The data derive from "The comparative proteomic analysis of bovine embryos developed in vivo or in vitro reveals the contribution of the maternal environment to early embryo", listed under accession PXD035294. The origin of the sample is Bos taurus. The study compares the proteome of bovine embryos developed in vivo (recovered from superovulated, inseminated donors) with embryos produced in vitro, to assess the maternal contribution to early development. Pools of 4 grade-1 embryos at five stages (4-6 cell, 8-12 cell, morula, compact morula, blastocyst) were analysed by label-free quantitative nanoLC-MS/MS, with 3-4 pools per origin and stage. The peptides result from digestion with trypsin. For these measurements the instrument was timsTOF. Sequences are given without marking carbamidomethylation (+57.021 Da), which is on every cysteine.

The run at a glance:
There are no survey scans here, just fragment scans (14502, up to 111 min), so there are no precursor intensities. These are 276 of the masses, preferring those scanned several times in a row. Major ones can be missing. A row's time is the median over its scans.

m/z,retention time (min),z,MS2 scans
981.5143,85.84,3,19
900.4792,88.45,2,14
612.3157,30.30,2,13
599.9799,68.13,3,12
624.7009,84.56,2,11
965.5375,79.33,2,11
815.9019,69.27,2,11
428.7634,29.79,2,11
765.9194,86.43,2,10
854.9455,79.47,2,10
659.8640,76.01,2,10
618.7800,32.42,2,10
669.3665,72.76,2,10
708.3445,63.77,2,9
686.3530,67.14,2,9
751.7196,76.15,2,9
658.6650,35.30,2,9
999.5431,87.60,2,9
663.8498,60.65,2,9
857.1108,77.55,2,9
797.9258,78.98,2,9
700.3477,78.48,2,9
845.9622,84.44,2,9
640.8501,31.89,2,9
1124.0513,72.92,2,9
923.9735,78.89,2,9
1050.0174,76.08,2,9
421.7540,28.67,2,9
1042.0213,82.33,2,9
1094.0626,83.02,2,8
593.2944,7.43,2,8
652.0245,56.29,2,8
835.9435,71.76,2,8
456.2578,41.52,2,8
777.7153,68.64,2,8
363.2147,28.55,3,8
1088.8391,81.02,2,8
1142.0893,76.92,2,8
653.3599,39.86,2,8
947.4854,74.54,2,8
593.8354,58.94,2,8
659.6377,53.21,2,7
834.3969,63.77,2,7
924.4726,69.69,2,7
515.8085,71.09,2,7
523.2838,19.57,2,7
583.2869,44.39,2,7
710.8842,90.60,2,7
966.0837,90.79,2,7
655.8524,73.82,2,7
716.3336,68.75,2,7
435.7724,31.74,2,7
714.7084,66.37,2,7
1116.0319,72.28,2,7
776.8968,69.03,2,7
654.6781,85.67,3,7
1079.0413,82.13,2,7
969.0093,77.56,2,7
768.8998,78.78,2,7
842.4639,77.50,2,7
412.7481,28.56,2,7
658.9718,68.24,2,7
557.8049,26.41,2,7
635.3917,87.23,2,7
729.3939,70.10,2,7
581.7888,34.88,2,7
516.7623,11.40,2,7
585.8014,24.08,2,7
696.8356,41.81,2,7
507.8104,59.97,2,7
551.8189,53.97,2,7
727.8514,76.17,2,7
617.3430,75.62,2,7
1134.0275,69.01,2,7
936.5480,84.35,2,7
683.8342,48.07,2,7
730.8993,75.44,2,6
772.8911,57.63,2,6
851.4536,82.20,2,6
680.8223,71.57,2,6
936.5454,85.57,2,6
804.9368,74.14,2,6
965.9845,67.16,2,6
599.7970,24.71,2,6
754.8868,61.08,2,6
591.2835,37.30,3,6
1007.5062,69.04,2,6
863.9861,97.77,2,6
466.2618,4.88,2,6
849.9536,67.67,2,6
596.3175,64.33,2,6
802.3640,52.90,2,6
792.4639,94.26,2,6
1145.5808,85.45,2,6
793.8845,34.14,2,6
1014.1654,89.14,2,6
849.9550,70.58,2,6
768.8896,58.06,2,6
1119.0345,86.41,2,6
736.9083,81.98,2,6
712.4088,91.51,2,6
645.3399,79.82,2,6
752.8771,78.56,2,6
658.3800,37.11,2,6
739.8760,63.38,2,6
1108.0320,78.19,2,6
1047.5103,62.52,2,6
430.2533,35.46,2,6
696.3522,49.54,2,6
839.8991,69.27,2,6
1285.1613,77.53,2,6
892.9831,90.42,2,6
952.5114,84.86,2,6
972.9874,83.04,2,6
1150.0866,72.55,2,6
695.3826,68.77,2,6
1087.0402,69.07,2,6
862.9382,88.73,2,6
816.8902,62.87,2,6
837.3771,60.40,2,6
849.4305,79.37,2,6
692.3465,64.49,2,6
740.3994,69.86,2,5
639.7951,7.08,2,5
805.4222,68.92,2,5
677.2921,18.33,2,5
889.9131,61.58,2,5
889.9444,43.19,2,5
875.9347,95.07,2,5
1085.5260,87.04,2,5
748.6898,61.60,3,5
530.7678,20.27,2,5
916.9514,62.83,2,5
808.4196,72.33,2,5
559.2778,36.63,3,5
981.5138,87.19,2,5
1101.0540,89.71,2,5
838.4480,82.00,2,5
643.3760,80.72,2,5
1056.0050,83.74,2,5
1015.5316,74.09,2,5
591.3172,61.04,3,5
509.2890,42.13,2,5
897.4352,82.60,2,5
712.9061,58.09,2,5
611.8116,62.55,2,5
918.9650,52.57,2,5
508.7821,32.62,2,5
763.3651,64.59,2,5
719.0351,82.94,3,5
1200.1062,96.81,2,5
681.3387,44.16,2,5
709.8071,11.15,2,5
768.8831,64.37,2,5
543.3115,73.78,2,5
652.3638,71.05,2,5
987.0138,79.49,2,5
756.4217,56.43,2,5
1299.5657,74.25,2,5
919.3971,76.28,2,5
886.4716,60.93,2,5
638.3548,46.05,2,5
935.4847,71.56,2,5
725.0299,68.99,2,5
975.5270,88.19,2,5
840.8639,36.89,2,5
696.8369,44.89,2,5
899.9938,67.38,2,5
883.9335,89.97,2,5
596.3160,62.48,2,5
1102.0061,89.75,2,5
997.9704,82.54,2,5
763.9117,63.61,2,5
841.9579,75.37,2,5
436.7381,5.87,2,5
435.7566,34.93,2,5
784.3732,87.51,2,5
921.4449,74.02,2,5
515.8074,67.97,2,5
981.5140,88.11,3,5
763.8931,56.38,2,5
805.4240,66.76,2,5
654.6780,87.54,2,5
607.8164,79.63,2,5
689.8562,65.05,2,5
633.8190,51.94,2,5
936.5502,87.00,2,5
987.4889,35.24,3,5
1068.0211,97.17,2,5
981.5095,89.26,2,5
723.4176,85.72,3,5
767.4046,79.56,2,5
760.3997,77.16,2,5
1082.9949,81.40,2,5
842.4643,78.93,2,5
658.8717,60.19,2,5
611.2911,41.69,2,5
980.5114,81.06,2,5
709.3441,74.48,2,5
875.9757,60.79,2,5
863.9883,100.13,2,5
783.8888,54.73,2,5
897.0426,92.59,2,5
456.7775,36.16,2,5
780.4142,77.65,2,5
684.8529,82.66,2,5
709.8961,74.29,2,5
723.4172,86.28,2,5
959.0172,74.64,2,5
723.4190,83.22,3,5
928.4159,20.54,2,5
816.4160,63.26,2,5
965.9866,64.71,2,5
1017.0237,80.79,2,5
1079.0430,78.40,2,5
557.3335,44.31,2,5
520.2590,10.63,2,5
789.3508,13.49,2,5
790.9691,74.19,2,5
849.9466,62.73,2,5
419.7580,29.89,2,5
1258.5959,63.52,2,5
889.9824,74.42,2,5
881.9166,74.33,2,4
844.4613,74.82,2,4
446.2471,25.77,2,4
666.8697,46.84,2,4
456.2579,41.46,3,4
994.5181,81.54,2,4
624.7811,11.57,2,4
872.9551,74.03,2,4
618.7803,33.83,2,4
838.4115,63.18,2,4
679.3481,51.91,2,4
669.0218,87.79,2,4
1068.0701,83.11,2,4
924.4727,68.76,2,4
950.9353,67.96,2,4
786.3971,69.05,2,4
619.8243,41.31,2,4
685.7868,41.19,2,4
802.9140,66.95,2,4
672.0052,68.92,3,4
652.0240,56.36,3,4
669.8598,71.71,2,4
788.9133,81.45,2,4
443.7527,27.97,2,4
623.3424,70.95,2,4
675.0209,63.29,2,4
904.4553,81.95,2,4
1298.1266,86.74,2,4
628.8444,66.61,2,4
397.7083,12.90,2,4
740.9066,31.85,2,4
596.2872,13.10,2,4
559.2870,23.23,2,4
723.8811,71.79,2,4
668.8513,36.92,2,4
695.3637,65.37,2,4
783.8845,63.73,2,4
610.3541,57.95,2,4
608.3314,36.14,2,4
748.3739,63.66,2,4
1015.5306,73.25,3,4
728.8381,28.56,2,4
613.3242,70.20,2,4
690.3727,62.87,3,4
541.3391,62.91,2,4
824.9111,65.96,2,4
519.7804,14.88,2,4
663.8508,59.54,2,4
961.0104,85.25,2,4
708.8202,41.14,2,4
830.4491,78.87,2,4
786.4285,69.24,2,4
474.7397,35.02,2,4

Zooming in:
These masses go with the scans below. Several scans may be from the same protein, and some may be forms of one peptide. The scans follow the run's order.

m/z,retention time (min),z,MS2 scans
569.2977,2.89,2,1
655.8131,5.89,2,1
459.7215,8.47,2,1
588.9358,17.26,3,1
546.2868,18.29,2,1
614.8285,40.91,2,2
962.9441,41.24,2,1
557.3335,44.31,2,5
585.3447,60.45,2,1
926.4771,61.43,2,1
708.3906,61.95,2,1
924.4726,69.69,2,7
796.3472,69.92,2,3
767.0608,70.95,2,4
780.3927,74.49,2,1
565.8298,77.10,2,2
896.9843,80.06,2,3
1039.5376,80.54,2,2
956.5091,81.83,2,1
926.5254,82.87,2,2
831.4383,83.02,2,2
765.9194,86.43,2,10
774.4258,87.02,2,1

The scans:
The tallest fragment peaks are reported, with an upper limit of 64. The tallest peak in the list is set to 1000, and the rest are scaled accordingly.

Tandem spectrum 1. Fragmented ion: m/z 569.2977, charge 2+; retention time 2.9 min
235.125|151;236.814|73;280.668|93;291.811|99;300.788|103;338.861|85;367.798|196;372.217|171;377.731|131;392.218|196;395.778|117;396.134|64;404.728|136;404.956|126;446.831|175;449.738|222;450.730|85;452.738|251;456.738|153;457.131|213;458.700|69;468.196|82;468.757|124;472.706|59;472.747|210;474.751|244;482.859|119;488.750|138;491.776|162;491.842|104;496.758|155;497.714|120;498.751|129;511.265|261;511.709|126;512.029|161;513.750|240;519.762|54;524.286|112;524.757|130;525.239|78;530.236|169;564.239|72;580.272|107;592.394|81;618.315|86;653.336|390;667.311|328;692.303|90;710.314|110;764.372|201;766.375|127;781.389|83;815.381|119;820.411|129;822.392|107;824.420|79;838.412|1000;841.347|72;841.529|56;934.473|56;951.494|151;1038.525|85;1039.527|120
Explained peaks:
838.41  y(8)
653.34  y(6)
764.37  y(7)-NH3
372.22  y(3)
951.49  y(9)
820.41  y(8)-H2O
766.38  b(8)
524.29  b(6)-H2O
1038.53  y(10)
781.39  y(7)
934.47  y(9)-NH3
519.76  y(10) 2+
Rank 1: VSIGQGSHPQK, probability 0.99

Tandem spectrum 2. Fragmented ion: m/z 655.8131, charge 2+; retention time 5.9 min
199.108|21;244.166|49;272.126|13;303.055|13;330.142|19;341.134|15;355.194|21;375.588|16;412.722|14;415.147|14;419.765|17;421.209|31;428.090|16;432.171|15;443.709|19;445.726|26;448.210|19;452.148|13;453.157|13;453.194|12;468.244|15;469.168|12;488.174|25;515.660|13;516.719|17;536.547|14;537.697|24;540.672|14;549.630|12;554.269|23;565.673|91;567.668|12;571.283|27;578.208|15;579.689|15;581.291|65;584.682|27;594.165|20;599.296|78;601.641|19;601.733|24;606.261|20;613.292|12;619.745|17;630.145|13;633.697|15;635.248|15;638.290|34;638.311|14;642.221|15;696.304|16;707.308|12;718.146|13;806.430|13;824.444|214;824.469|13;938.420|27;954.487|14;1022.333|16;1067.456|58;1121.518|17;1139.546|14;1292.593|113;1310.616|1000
Explained peaks:
1310.62  prec
824.44  y(7)
599.30  y(5)
581.29  y(5)-H2O
1067.46  b(10)
244.17  y(2)
938.42  b(9)
355.19  y(3)-H2O
1121.52  y(10)-H2O
468.24  y(8)-H2O 2+
1139.55  y(10)
412.72  y(7) 2+
806.43  y(7)-H2O
453.19  internal PEEP
469.17  b(5)-H2O
Rank 1: GNGEEPKPEEPK, probability 0.90

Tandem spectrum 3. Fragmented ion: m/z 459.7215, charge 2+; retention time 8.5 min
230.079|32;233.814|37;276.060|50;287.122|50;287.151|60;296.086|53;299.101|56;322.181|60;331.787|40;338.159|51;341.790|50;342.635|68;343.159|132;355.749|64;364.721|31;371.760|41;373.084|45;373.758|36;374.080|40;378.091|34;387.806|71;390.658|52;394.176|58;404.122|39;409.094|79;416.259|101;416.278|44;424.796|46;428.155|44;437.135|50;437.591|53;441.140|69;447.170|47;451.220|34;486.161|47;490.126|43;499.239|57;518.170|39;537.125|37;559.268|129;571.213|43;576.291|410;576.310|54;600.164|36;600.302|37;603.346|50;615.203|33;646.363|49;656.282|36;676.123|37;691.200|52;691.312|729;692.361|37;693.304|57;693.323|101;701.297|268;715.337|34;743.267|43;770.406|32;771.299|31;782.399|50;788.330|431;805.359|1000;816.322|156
Explained peaks:
805.36  y(6)
691.31  y(5)
788.33  y(6)-NH3
576.29  y(4)
343.16  b(3)
559.27  y(4)-NH3
416.26  y(3)
394.18  y(6)-H2O 2+
486.16  b(4)-NH3
404.12  internal DCQ
Rank 1: LNDCQIR, probability 0.90

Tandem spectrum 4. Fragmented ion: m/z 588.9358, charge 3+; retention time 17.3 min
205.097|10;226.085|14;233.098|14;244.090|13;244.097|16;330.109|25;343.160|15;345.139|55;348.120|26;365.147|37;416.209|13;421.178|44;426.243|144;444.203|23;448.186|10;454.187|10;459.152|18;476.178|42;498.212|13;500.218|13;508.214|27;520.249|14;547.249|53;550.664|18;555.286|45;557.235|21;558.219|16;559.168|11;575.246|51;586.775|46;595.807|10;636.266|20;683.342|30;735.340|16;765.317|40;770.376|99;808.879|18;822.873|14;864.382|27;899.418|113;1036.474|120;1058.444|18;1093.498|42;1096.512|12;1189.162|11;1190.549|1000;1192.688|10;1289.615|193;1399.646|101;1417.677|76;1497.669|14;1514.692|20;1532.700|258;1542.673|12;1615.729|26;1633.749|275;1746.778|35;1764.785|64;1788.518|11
Explained peaks:
1190.55  y(11)
1633.75  y(15)
1532.70  y(14)
1289.62  y(12)
426.24  y(4)
1036.47  y(9)
899.42  y(8)
770.38  y(7)
1417.68  y(13)
1764.79  prec
345.14  internal TDQ
547.25  y(10) 2+
575.25  b(5)
586.78  y(11)-H2O 2+
555.29  y(5)
421.18  internal PGHE
476.18  b(4)
1093.50  y(10)
683.34  y(6)
508.21  internal PGHES
1615.73  y(15)-H2O
348.12  b(3)
330.11  b(3)-H2O
444.20  internal TDQV
557.24  b(5)-H2O
636.27  internal PGHESQ
1514.69  y(14)-H2O
459.15  b(4)-NH3
558.22  b(5)-NH3
343.16  internal DQV
498.21  b(9) 2+
244.09  internal DQ
448.19  a(4)
205.10  a(2)
Rank 1: MTDQVPGHESQEPGPR, probability 0.99

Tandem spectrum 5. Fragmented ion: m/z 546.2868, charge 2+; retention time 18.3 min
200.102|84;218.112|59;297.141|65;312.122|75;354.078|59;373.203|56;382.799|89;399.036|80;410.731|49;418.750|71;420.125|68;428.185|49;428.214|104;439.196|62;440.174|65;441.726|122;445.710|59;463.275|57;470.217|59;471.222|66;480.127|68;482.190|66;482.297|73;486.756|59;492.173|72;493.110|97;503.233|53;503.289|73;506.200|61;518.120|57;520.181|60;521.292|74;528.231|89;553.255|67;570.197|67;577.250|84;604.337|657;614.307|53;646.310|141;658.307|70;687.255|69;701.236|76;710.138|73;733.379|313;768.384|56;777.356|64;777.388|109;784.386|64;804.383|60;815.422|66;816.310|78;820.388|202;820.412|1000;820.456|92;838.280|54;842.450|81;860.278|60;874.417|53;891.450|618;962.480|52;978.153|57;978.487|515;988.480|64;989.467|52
Explained peaks:
820.41  y(7)
604.34  y(5)
891.45  y(8)
978.49  y(9)
733.38  y(6)
503.29  y(4)
658.31  b(7)-H2O
470.22  b(5)-H2O
874.42  y(8)-NH3
Rank 1: LSASETSLQR, probability 0.99

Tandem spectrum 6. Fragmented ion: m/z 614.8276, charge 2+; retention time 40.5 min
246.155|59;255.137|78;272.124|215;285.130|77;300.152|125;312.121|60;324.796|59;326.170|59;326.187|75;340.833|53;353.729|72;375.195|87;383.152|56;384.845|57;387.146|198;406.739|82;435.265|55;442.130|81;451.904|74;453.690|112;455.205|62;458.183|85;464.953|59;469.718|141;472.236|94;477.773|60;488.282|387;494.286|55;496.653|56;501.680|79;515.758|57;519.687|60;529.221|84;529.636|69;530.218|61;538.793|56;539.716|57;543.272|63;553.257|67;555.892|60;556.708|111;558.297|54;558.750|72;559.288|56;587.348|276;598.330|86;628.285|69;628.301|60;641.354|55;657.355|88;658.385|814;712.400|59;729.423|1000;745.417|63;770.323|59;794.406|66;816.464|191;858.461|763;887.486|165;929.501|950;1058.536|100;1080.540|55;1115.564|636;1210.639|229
Explained peaks:
729.42  y(7)
929.50  y(9)
658.39  y(6)
858.46  y(8)
1115.56  y(11)
488.28  y(4)
587.35  y(5)
272.12  internal AEA
387.15  internal GEAE
300.15  b(3)
1058.54  y(10)
375.20  y(3)
553.26  b(6)-H2O
246.16  y(2)
712.40  y(7)-NH3
641.35  y(6)-NH3
Rank 1: IGEAEAAVIEAR, probability 0.99

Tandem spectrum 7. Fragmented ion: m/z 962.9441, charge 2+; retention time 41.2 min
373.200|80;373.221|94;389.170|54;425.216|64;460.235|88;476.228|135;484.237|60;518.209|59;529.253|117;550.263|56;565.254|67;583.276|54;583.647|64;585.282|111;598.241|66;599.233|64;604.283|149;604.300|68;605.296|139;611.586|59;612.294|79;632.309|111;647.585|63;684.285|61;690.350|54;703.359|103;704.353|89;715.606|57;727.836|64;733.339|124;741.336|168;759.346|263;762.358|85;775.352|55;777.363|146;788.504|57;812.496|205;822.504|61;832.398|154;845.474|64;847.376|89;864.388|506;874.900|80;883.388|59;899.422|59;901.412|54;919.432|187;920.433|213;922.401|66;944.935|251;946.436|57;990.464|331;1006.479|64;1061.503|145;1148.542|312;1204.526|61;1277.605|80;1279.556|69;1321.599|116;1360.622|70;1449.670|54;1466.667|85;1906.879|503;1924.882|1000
Explained peaks:
1924.88  prec
864.39  b(9)
990.46  y(9)
1148.54  y(11)
759.35  b(8)-H2O
920.43  y(8) M+1
919.43  y(8)
832.40  y(7)
777.36  b(8)
1061.50  y(10)
476.23  y(4)
733.34  y(14) 2+
529.25  b(6)-H2O
1321.60  b(14)
703.36  y(6)
460.24  b(5)
874.90  y(17)-H2O 2+
1277.61  y(12)
1360.62  y(13)-H2O
604.30  y(5)
1006.48  b(11)
1204.53  b(13)-H2O
901.41  y(8)-H2O
1449.67  b(15)
Rank 1: SATLSSTESAASEVQEEAK, probability 0.99

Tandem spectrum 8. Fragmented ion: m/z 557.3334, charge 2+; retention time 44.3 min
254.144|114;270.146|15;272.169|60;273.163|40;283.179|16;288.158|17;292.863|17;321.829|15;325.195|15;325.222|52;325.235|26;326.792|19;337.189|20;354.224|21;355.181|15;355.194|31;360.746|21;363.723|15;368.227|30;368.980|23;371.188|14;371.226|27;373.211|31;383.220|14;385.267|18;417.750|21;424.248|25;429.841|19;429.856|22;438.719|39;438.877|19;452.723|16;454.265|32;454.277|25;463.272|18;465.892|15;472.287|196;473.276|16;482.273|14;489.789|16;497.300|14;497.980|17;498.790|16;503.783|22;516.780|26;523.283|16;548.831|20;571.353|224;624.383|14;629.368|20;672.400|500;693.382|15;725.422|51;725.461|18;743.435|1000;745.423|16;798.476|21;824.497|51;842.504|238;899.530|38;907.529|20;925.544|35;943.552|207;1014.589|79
Explained peaks:
743.44  b(7)
842.50  b(8)
571.35  y(5)
272.17  y(2)
725.42  b(7)-H2O
824.50  b(8)-H2O
548.83  prec-NH3 2+
Rank 1: LSQTLSLVPR, probability 0.25; none of these, probability 0.75

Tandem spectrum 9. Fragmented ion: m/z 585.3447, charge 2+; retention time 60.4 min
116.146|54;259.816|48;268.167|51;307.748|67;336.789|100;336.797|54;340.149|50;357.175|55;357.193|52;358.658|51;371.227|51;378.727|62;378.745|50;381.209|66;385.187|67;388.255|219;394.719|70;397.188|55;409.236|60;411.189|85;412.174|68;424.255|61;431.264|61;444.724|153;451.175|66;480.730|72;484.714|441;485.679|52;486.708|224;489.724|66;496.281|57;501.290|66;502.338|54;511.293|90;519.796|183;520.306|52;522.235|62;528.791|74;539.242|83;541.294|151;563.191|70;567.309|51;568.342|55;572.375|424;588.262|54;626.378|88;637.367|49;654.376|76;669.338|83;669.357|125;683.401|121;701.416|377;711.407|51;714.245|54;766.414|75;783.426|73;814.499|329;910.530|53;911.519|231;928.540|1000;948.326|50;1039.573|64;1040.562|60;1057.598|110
Explained peaks:
928.54  y(8)
572.38  y(5)
701.42  y(6)
814.50  y(7)
911.52  y(8)-NH3
388.26  y(3)
519.80  y(9)-H2O 2+
669.36  b(6)
683.40  y(6)-H2O
1039.57  y(9)-NH3
357.18  internal NLE
910.53  y(8)-H2O
371.23  y(3)-NH3
Rank 1: IQNLEALLQK, probability 0.99

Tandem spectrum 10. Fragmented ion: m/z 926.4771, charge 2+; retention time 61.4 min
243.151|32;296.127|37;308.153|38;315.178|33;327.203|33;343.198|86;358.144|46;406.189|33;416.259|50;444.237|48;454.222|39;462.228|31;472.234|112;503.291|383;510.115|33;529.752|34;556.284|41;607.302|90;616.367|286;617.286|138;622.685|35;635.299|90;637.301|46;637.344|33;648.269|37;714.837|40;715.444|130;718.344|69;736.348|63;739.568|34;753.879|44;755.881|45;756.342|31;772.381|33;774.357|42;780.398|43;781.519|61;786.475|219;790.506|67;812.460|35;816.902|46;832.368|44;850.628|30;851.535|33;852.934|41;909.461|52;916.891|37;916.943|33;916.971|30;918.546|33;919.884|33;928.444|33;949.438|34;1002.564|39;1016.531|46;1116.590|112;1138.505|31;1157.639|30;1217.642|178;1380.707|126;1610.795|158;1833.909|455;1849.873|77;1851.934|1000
Explained peaks:
1851.93  prec
503.29  y(4)
616.37  y(5)
786.48  y(7)
1217.64  y(11)
1610.80  y(14)
617.29  b(5)-H2O
715.44  y(6)
1380.71  y(12)
472.23  b(4)
1116.59  y(10)
607.30  a(5)
635.30  b(5)
343.20  b(3)
718.34  b(6)-H2O
736.35  b(6)
416.26  y(3)
832.37  b(7)-H2O
454.22  b(4)-H2O
1002.56  y(9)
Rank 1: LQTEYTNSEAVISQLR, probability 0.99

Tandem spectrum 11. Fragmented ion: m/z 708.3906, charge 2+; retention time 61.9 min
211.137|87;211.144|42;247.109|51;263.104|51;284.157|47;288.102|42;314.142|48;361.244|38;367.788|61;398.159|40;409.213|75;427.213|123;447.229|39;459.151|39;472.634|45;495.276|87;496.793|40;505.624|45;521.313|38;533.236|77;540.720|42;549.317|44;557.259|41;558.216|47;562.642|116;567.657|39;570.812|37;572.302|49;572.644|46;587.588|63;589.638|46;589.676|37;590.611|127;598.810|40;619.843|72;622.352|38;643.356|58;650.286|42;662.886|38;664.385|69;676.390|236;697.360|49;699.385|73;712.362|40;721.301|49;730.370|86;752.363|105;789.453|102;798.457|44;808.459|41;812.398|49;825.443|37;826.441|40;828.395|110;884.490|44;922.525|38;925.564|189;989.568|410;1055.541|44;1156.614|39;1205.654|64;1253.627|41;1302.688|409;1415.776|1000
Explained peaks:
1415.78  prec
989.57  y(9)
1302.69  y(12)
676.39  prec-CH4SO 2+
925.56  y(9)-CH4SO
427.21  b(4)
409.21  b(4)-H2O
699.39  prec-H2O 2+
1205.65  y(11)
1055.54  b(10)
211.14  b(2)
361.24  y(3)
Rank 1: LPSEPGM[Oxidation]TLLTIK, probability 0.90

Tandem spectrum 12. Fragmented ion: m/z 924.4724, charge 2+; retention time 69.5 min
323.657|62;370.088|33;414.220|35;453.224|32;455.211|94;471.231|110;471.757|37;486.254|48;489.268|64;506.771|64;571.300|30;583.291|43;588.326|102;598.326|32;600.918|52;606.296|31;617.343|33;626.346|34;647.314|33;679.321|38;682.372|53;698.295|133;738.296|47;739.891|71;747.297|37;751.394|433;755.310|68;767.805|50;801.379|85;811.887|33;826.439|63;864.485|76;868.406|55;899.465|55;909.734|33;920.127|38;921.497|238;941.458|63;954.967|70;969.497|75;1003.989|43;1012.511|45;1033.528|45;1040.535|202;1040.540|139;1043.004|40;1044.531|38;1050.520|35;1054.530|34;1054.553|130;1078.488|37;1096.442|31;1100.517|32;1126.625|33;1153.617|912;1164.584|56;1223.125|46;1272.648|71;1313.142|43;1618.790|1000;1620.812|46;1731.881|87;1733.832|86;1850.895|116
Explained peaks: nothing assigned
Rank 1: unidentified

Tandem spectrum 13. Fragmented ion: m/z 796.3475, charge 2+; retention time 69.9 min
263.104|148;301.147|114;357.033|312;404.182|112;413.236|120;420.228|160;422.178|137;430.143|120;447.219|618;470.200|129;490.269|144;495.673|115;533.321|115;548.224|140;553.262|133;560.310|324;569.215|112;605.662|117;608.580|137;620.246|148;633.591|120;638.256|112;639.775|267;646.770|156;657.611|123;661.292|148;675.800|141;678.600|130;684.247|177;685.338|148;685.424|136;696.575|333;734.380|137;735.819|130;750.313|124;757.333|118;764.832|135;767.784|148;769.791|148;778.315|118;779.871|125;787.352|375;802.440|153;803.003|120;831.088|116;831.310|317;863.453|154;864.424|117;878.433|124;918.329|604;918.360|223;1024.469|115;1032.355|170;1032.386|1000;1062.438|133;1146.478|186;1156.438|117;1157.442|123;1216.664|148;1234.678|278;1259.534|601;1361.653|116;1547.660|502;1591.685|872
Explained peaks:
1032.39  y(8)
1591.69  prec
447.22  b(4)
918.33  y(7)
787.35  prec-H2O 2+
560.31  b(5)
831.31  y(6)
684.25  y(5)
646.77  y(10) 2+
620.25  y(5)-CH4SO
422.18  y(3)
569.22  y(4)
638.26  y(10)-NH3 2+
Rank 1: IADFLNSFDM[Oxidation]SCR, probability 0.99

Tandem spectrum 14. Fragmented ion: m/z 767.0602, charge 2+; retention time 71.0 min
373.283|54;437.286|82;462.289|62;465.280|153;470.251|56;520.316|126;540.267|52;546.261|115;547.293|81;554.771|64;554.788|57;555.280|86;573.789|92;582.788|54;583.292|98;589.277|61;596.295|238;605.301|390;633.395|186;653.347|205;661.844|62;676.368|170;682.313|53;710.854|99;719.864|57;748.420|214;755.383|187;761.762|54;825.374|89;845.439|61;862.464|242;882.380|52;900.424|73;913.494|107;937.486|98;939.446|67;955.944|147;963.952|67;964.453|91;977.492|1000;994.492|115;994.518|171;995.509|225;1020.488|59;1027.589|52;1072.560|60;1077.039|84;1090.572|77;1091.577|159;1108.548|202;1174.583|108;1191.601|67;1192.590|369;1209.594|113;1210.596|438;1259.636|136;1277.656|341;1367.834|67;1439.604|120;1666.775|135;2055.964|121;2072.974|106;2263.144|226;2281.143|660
Explained peaks: nothing assigned
Rank 1: unidentified
A peptide near this m/z would explain some peaks: IITHPNFNGNTLDNDIM[Oxidation]LIK (3+), giving y(3) 373.28, b(4) 465.28, y(4) 520.32, b(8) 937.49, y(8) 977.49, b(10) 1108.55, b(11) 1209.59, b(15) 1666.78

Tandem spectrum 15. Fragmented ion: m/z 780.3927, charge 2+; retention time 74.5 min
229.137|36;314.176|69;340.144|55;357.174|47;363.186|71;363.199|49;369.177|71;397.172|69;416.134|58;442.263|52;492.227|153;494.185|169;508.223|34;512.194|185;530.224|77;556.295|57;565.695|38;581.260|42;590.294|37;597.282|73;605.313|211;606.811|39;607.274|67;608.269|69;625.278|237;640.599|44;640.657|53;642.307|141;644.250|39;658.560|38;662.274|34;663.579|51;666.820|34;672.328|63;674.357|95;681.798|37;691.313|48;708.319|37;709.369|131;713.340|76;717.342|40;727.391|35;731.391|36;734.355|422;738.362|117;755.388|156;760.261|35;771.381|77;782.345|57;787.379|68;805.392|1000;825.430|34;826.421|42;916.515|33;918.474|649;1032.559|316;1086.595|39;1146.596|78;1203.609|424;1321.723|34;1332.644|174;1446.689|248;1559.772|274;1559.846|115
Explained peaks:
805.39  y(7)
918.47  y(8)
1203.61  y(11)
734.36  y(6)
1559.77  prec
1446.69  y(13)
625.28  b(6)-NH3
605.31  y(5)
512.19  b(5)-NH3
1332.64  y(12)
755.39  b(7)
492.23  y(4)
642.31  b(6)
738.36  b(7)-NH3
1146.60  y(10)
771.38  prec-H2O 2+
363.19  y(3)
397.17  b(4)-NH3
787.38  y(7)-H2O
340.14  b(3)-NH3
357.17  b(3)
826.42  b(8)
727.39  a(7)
666.82  y(12) 2+
Rank 1: LNEGDLLAEIETDK, probability 0.99

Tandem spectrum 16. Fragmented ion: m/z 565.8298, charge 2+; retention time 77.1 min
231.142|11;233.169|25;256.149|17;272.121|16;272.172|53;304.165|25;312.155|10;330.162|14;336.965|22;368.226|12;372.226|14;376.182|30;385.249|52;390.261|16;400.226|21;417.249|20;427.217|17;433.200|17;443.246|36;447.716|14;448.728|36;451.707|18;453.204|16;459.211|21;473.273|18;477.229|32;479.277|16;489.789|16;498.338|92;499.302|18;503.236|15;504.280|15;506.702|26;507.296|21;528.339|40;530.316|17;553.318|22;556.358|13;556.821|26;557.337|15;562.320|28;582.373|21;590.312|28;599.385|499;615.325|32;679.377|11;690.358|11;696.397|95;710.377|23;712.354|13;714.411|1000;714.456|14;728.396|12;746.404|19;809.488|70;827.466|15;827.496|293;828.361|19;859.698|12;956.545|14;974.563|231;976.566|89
Explained peaks:
714.41  y(6)
599.39  y(5)
827.50  y(7)
974.56  y(8)
696.40  y(6)-H2O
498.34  y(4)
809.49  y(7)-H2O
272.17  y(2)
385.25  y(3)
443.25  internal LDTI
477.23  internal FLDT
556.82  prec-H2O 2+
304.17  b(3)
417.25  b(4)
746.40  b(7)
479.28  y(8)-NH3 2+
956.55  b(9)
728.40  b(7)-H2O
368.23  y(3)-NH3
Rank 1: GVFLDTILPR, probability 0.99

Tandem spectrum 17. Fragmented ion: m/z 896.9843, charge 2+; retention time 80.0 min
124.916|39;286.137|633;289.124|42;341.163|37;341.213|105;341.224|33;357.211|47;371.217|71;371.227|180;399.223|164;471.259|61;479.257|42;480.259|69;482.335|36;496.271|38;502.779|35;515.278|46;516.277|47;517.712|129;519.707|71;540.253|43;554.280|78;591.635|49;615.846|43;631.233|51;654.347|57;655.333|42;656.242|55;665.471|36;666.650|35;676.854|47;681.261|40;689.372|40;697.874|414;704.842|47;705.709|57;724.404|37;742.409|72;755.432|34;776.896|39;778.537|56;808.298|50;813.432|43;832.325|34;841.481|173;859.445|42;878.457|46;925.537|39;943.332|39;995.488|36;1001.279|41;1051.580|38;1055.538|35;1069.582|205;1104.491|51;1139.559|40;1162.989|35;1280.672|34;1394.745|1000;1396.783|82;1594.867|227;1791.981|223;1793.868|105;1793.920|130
Explained peaks:
1394.75  y(13)
286.14  b(3)
697.87  y(13) 2+
1069.58  y(10)
371.23  a(4)
841.48  y(8)
399.22  b(4)
341.21  y(3)
554.28  internal PEVDL
742.41  y(7)
515.28  y(5)
689.37  y(13)-NH3 2+
496.27  b(5)
1051.58  b(10)
724.40  y(7)-H2O
1280.67  y(12)-NH3
Rank 1: GLDIPEVDLVVQSSPPK, probability 0.99

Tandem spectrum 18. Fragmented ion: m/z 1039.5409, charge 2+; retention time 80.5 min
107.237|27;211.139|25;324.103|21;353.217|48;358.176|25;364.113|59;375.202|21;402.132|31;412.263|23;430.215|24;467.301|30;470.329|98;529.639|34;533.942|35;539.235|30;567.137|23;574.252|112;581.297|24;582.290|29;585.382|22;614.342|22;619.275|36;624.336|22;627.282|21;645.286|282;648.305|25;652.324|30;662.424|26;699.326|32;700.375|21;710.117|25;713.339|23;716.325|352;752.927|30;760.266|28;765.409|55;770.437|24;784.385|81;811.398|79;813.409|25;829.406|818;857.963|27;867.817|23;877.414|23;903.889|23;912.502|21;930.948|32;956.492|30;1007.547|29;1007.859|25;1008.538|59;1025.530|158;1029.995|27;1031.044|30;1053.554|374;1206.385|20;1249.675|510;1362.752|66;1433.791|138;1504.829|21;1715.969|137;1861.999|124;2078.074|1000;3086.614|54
Explained peaks:
2078.07  prec
829.41  b(8)
1249.68  y(12)
1053.55  y(10)
716.33  b(7)
645.29  b(6)
1025.53  b(10)
1433.79  y(14)
1862.00  y(18)
574.25  b(5)
470.33  y(4)
811.40  b(8)-H2O
1362.75  y(13)
364.11  b(3)
765.41  b(8)-CH4SO
353.22  internal PLAA
652.32  b(7)-CH4SO
752.93  y(15) 2+
956.49  y(9)
1007.55  prec-CH4SO 2+
358.18  internal M[Oxidation]PL
770.44  y(7)
627.28  b(6)-H2O
1504.83  y(15)
Rank 1: SEM[Oxidation]PLAALPVPGEEGNPLLK, probability 0.99

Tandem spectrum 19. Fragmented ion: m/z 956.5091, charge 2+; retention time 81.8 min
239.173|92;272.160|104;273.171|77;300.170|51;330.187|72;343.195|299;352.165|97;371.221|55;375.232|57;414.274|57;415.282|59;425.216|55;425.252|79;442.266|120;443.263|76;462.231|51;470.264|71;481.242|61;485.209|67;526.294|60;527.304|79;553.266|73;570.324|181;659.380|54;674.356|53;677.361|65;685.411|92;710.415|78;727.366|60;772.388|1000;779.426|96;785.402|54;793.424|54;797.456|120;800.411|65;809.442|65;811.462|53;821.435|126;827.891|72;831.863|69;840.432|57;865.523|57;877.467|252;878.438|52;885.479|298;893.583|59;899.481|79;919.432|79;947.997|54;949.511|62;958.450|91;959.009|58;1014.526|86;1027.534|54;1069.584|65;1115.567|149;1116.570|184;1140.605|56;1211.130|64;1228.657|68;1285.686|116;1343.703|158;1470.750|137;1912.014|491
Explained peaks:
772.39  y(7)
1912.01  prec
343.20  b(4)
885.48  y(8)
877.47  y(17) 2+
1116.57  y(10) M+1
570.32  b(6)
1115.57  y(10)
1470.75  y(14)
442.27  b(5)
797.46  b(9)
1285.69  y(12)
272.16  b(3)
779.43  b(9)-H2O
1014.53  y(9)
1228.66  y(11)
727.37  y(14)-NH3 2+
1140.61  b(12)
785.40  y(15) 2+
948.00  prec-NH3 2+
1027.53  b(11)
Rank 1: SAIAVQGGLTELPWDGGLK, probability 0.99

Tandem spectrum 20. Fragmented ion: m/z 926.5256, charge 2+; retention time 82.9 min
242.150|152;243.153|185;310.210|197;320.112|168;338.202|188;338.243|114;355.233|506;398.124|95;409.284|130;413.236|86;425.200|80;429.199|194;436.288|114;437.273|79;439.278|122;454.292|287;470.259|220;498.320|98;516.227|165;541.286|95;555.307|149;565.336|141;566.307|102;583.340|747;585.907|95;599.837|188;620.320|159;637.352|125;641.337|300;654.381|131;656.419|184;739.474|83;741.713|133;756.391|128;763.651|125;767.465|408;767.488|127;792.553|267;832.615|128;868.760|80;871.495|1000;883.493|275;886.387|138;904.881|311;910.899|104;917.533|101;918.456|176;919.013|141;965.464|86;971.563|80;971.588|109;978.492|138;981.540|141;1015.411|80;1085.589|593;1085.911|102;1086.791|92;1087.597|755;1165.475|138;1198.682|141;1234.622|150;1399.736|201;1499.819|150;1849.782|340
Explained peaks:
871.50  y(9)
583.34  b(5)
1085.59  y(11)
355.23  b(3)
767.47  b(7)
429.20  internal EAID
338.20  b(3)-NH3
599.84  y(12) 2+
242.15  b(2)
565.34  b(5)-H2O
1198.68  y(12)
654.38  b(6)
637.35  b(6)-NH3
436.29  b(4)-H2O
566.31  b(5)-NH3
917.53  prec-H2O 2+
413.24  internal LVEA
739.47  a(7)
437.27  b(4)-NH3
Rank 1: QLLVEAIDVPVGTATLGR, probability 0.90

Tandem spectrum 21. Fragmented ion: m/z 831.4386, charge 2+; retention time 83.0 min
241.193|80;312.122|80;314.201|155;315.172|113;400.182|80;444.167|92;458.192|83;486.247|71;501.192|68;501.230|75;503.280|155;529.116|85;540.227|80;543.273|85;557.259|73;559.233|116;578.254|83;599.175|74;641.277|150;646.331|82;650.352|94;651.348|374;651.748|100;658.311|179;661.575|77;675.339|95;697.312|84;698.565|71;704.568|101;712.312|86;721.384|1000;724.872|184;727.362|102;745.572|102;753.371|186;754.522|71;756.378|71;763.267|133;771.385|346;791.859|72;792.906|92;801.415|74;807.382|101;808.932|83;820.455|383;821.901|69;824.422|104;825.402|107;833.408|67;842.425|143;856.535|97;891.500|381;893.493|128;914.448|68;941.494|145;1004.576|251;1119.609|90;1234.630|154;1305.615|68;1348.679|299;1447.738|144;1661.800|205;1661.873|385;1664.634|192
Explained peaks:
721.38  y(6)
1661.87  prec
820.46  y(7)
891.50  y(8)
771.39  b(7)
1348.68  y(12)
1004.58  y(9)
753.37  b(7)-H2O
658.31  b(6)
503.28  y(4)
1234.63  y(11)
641.28  b(6)-NH3
941.49  b(9)
1447.74  y(13)
842.43  b(8)
825.40  b(8)-NH3
824.42  b(8)-H2O
650.35  y(5)
1119.61  y(10)
543.27  b(5)
486.25  y(4)-NH3
Rank 1: TIVNDDLAVAFNELK, probability 0.99

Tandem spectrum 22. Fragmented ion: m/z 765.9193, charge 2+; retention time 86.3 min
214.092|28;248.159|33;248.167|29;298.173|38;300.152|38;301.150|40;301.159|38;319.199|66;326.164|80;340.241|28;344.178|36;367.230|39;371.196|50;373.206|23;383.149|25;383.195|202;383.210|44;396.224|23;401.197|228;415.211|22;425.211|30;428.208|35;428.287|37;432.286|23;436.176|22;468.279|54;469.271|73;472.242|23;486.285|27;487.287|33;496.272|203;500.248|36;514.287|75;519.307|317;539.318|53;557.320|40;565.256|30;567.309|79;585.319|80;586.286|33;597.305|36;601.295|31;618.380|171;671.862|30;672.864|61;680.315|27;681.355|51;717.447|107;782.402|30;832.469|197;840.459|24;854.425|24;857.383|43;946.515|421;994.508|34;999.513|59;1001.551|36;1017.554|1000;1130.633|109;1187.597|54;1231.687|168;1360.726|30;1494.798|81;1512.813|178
Explained peaks:
1017.55  y(10)
946.52  y(9)
519.31  y(5)
401.20  b(4)
496.27  b(5)-H2O
383.20  b(4)-H2O
832.47  y(8)
618.38  y(6)
1231.69  y(12)
1130.63  y(11)
717.45  y(7)
585.32  b(6)
567.31  b(6)-H2O
514.29  b(5)
319.20  y(3)
681.36  b(7)-H2O
557.32  y(11)-NH3 2+
300.15  b(3)
344.18  internal LET
428.21  internal NDVV
994.51  b(10)-H2O
248.16  y(2)
1360.73  y(13)
671.86  y(13)-H2O 2+
432.29  y(4)
373.21  a(4)
Rank 1: GLETIANDVVSLATK, probability 0.99

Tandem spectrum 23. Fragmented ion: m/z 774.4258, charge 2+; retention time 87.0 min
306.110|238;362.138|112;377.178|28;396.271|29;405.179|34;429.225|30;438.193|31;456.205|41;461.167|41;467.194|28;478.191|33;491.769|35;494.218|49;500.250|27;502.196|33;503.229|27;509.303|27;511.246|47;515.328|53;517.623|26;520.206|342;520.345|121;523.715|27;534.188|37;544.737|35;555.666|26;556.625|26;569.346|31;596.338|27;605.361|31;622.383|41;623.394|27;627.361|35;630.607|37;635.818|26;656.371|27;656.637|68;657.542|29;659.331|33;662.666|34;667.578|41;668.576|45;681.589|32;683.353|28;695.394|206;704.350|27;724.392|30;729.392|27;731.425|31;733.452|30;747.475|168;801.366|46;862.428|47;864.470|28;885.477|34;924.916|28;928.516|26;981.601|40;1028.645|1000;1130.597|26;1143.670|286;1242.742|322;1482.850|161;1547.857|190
Explained peaks:
1028.65  y(9)
520.21  b(5)
1242.74  y(11)
1143.67  y(10)
306.11  b(3)
695.39  y(12) 2+
747.48  y(6)
520.35  y(4)
362.14  internal M[Oxidation]VD
456.21  b(5)-CH4SO
405.18  b(4)
502.20  b(5)-H2O
509.30  internal PAINL
Rank 1: SAM[Oxidation]VDPAINLLFLK, probability 0.90

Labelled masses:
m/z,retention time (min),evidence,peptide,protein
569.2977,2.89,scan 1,VSIGQGSHPQK,FLNB
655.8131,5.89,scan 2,GNGEEPKPEEPK,AKAP12
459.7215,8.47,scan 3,LNDCQIR,UHRF2
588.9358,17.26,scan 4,MTDQVPGHESQEPGPR,TLE6
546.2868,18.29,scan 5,LSASETSLQR,EEA1
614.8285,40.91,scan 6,IGEAEAAVIEAR,FLOT2
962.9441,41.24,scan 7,SATLSSTESAASEVQEEAK,AKAP12
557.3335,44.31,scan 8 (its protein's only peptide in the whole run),LSQTLSLVPR (only a guess),"B3GAT3, if the peptide is right (rests on one peptide)"
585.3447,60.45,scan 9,IQNLEALLQK,EEA1
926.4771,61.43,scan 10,LQTEYTNSEAVISQLR,EEA1
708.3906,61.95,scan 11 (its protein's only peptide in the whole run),LPSEPGM[Oxidation]TLLTIK,AIDA (rests on one peptide)
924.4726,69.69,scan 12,unlabelled,-
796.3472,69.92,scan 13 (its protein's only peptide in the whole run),IADFLNSFDM[Oxidation]SCR,BRK1 (rests on one peptide)
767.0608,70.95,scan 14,unlabelled,-
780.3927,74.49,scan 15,LNEGDLLAEIETDK,DLAT
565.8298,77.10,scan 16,GVFLDTILPR,TLL2
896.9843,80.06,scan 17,GLDIPEVDLVVQSSPPK,DDX21
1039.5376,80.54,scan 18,SEM[Oxidation]PLAALPVPGEEGNPLLK,SLC1A5
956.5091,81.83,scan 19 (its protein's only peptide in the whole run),SAIAVQGGLTELPWDGGLK,GPAT3 (rests on one peptide)
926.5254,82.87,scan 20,QLLVEAIDVPVGTATLGR,ITGB4
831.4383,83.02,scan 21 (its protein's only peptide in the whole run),TIVNDDLAVAFNELK,MPP7 (rests on one peptide)
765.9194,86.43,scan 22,GLETIANDVVSLATK,DLAT
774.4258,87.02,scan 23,SAM[Oxidation]VDPAINLLFLK,WTAP

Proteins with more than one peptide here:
- Scans 2 and 7: 2 peptides of A-kinase anchoring protein 12 (AKAP12, A0A3Q1MSB2). These scans cover residues 615-645 of its 1740 residues.
- Scans 5, 9 and 10: 3 peptides of Early endosome antigen 1 (EEA1, A0AAA9T7M1). These scans cover residues 313-328, 408-417 and 580-589 of its 1466 residues.
- Scans 15 and 22: 2 peptides of Dihydrolipoyllysine-residue acetyltransferase component of pyruvate dehydrogenase complex (DLAT, P11180). These scans cover residues 246-259 and 533-547 of its 647 residues.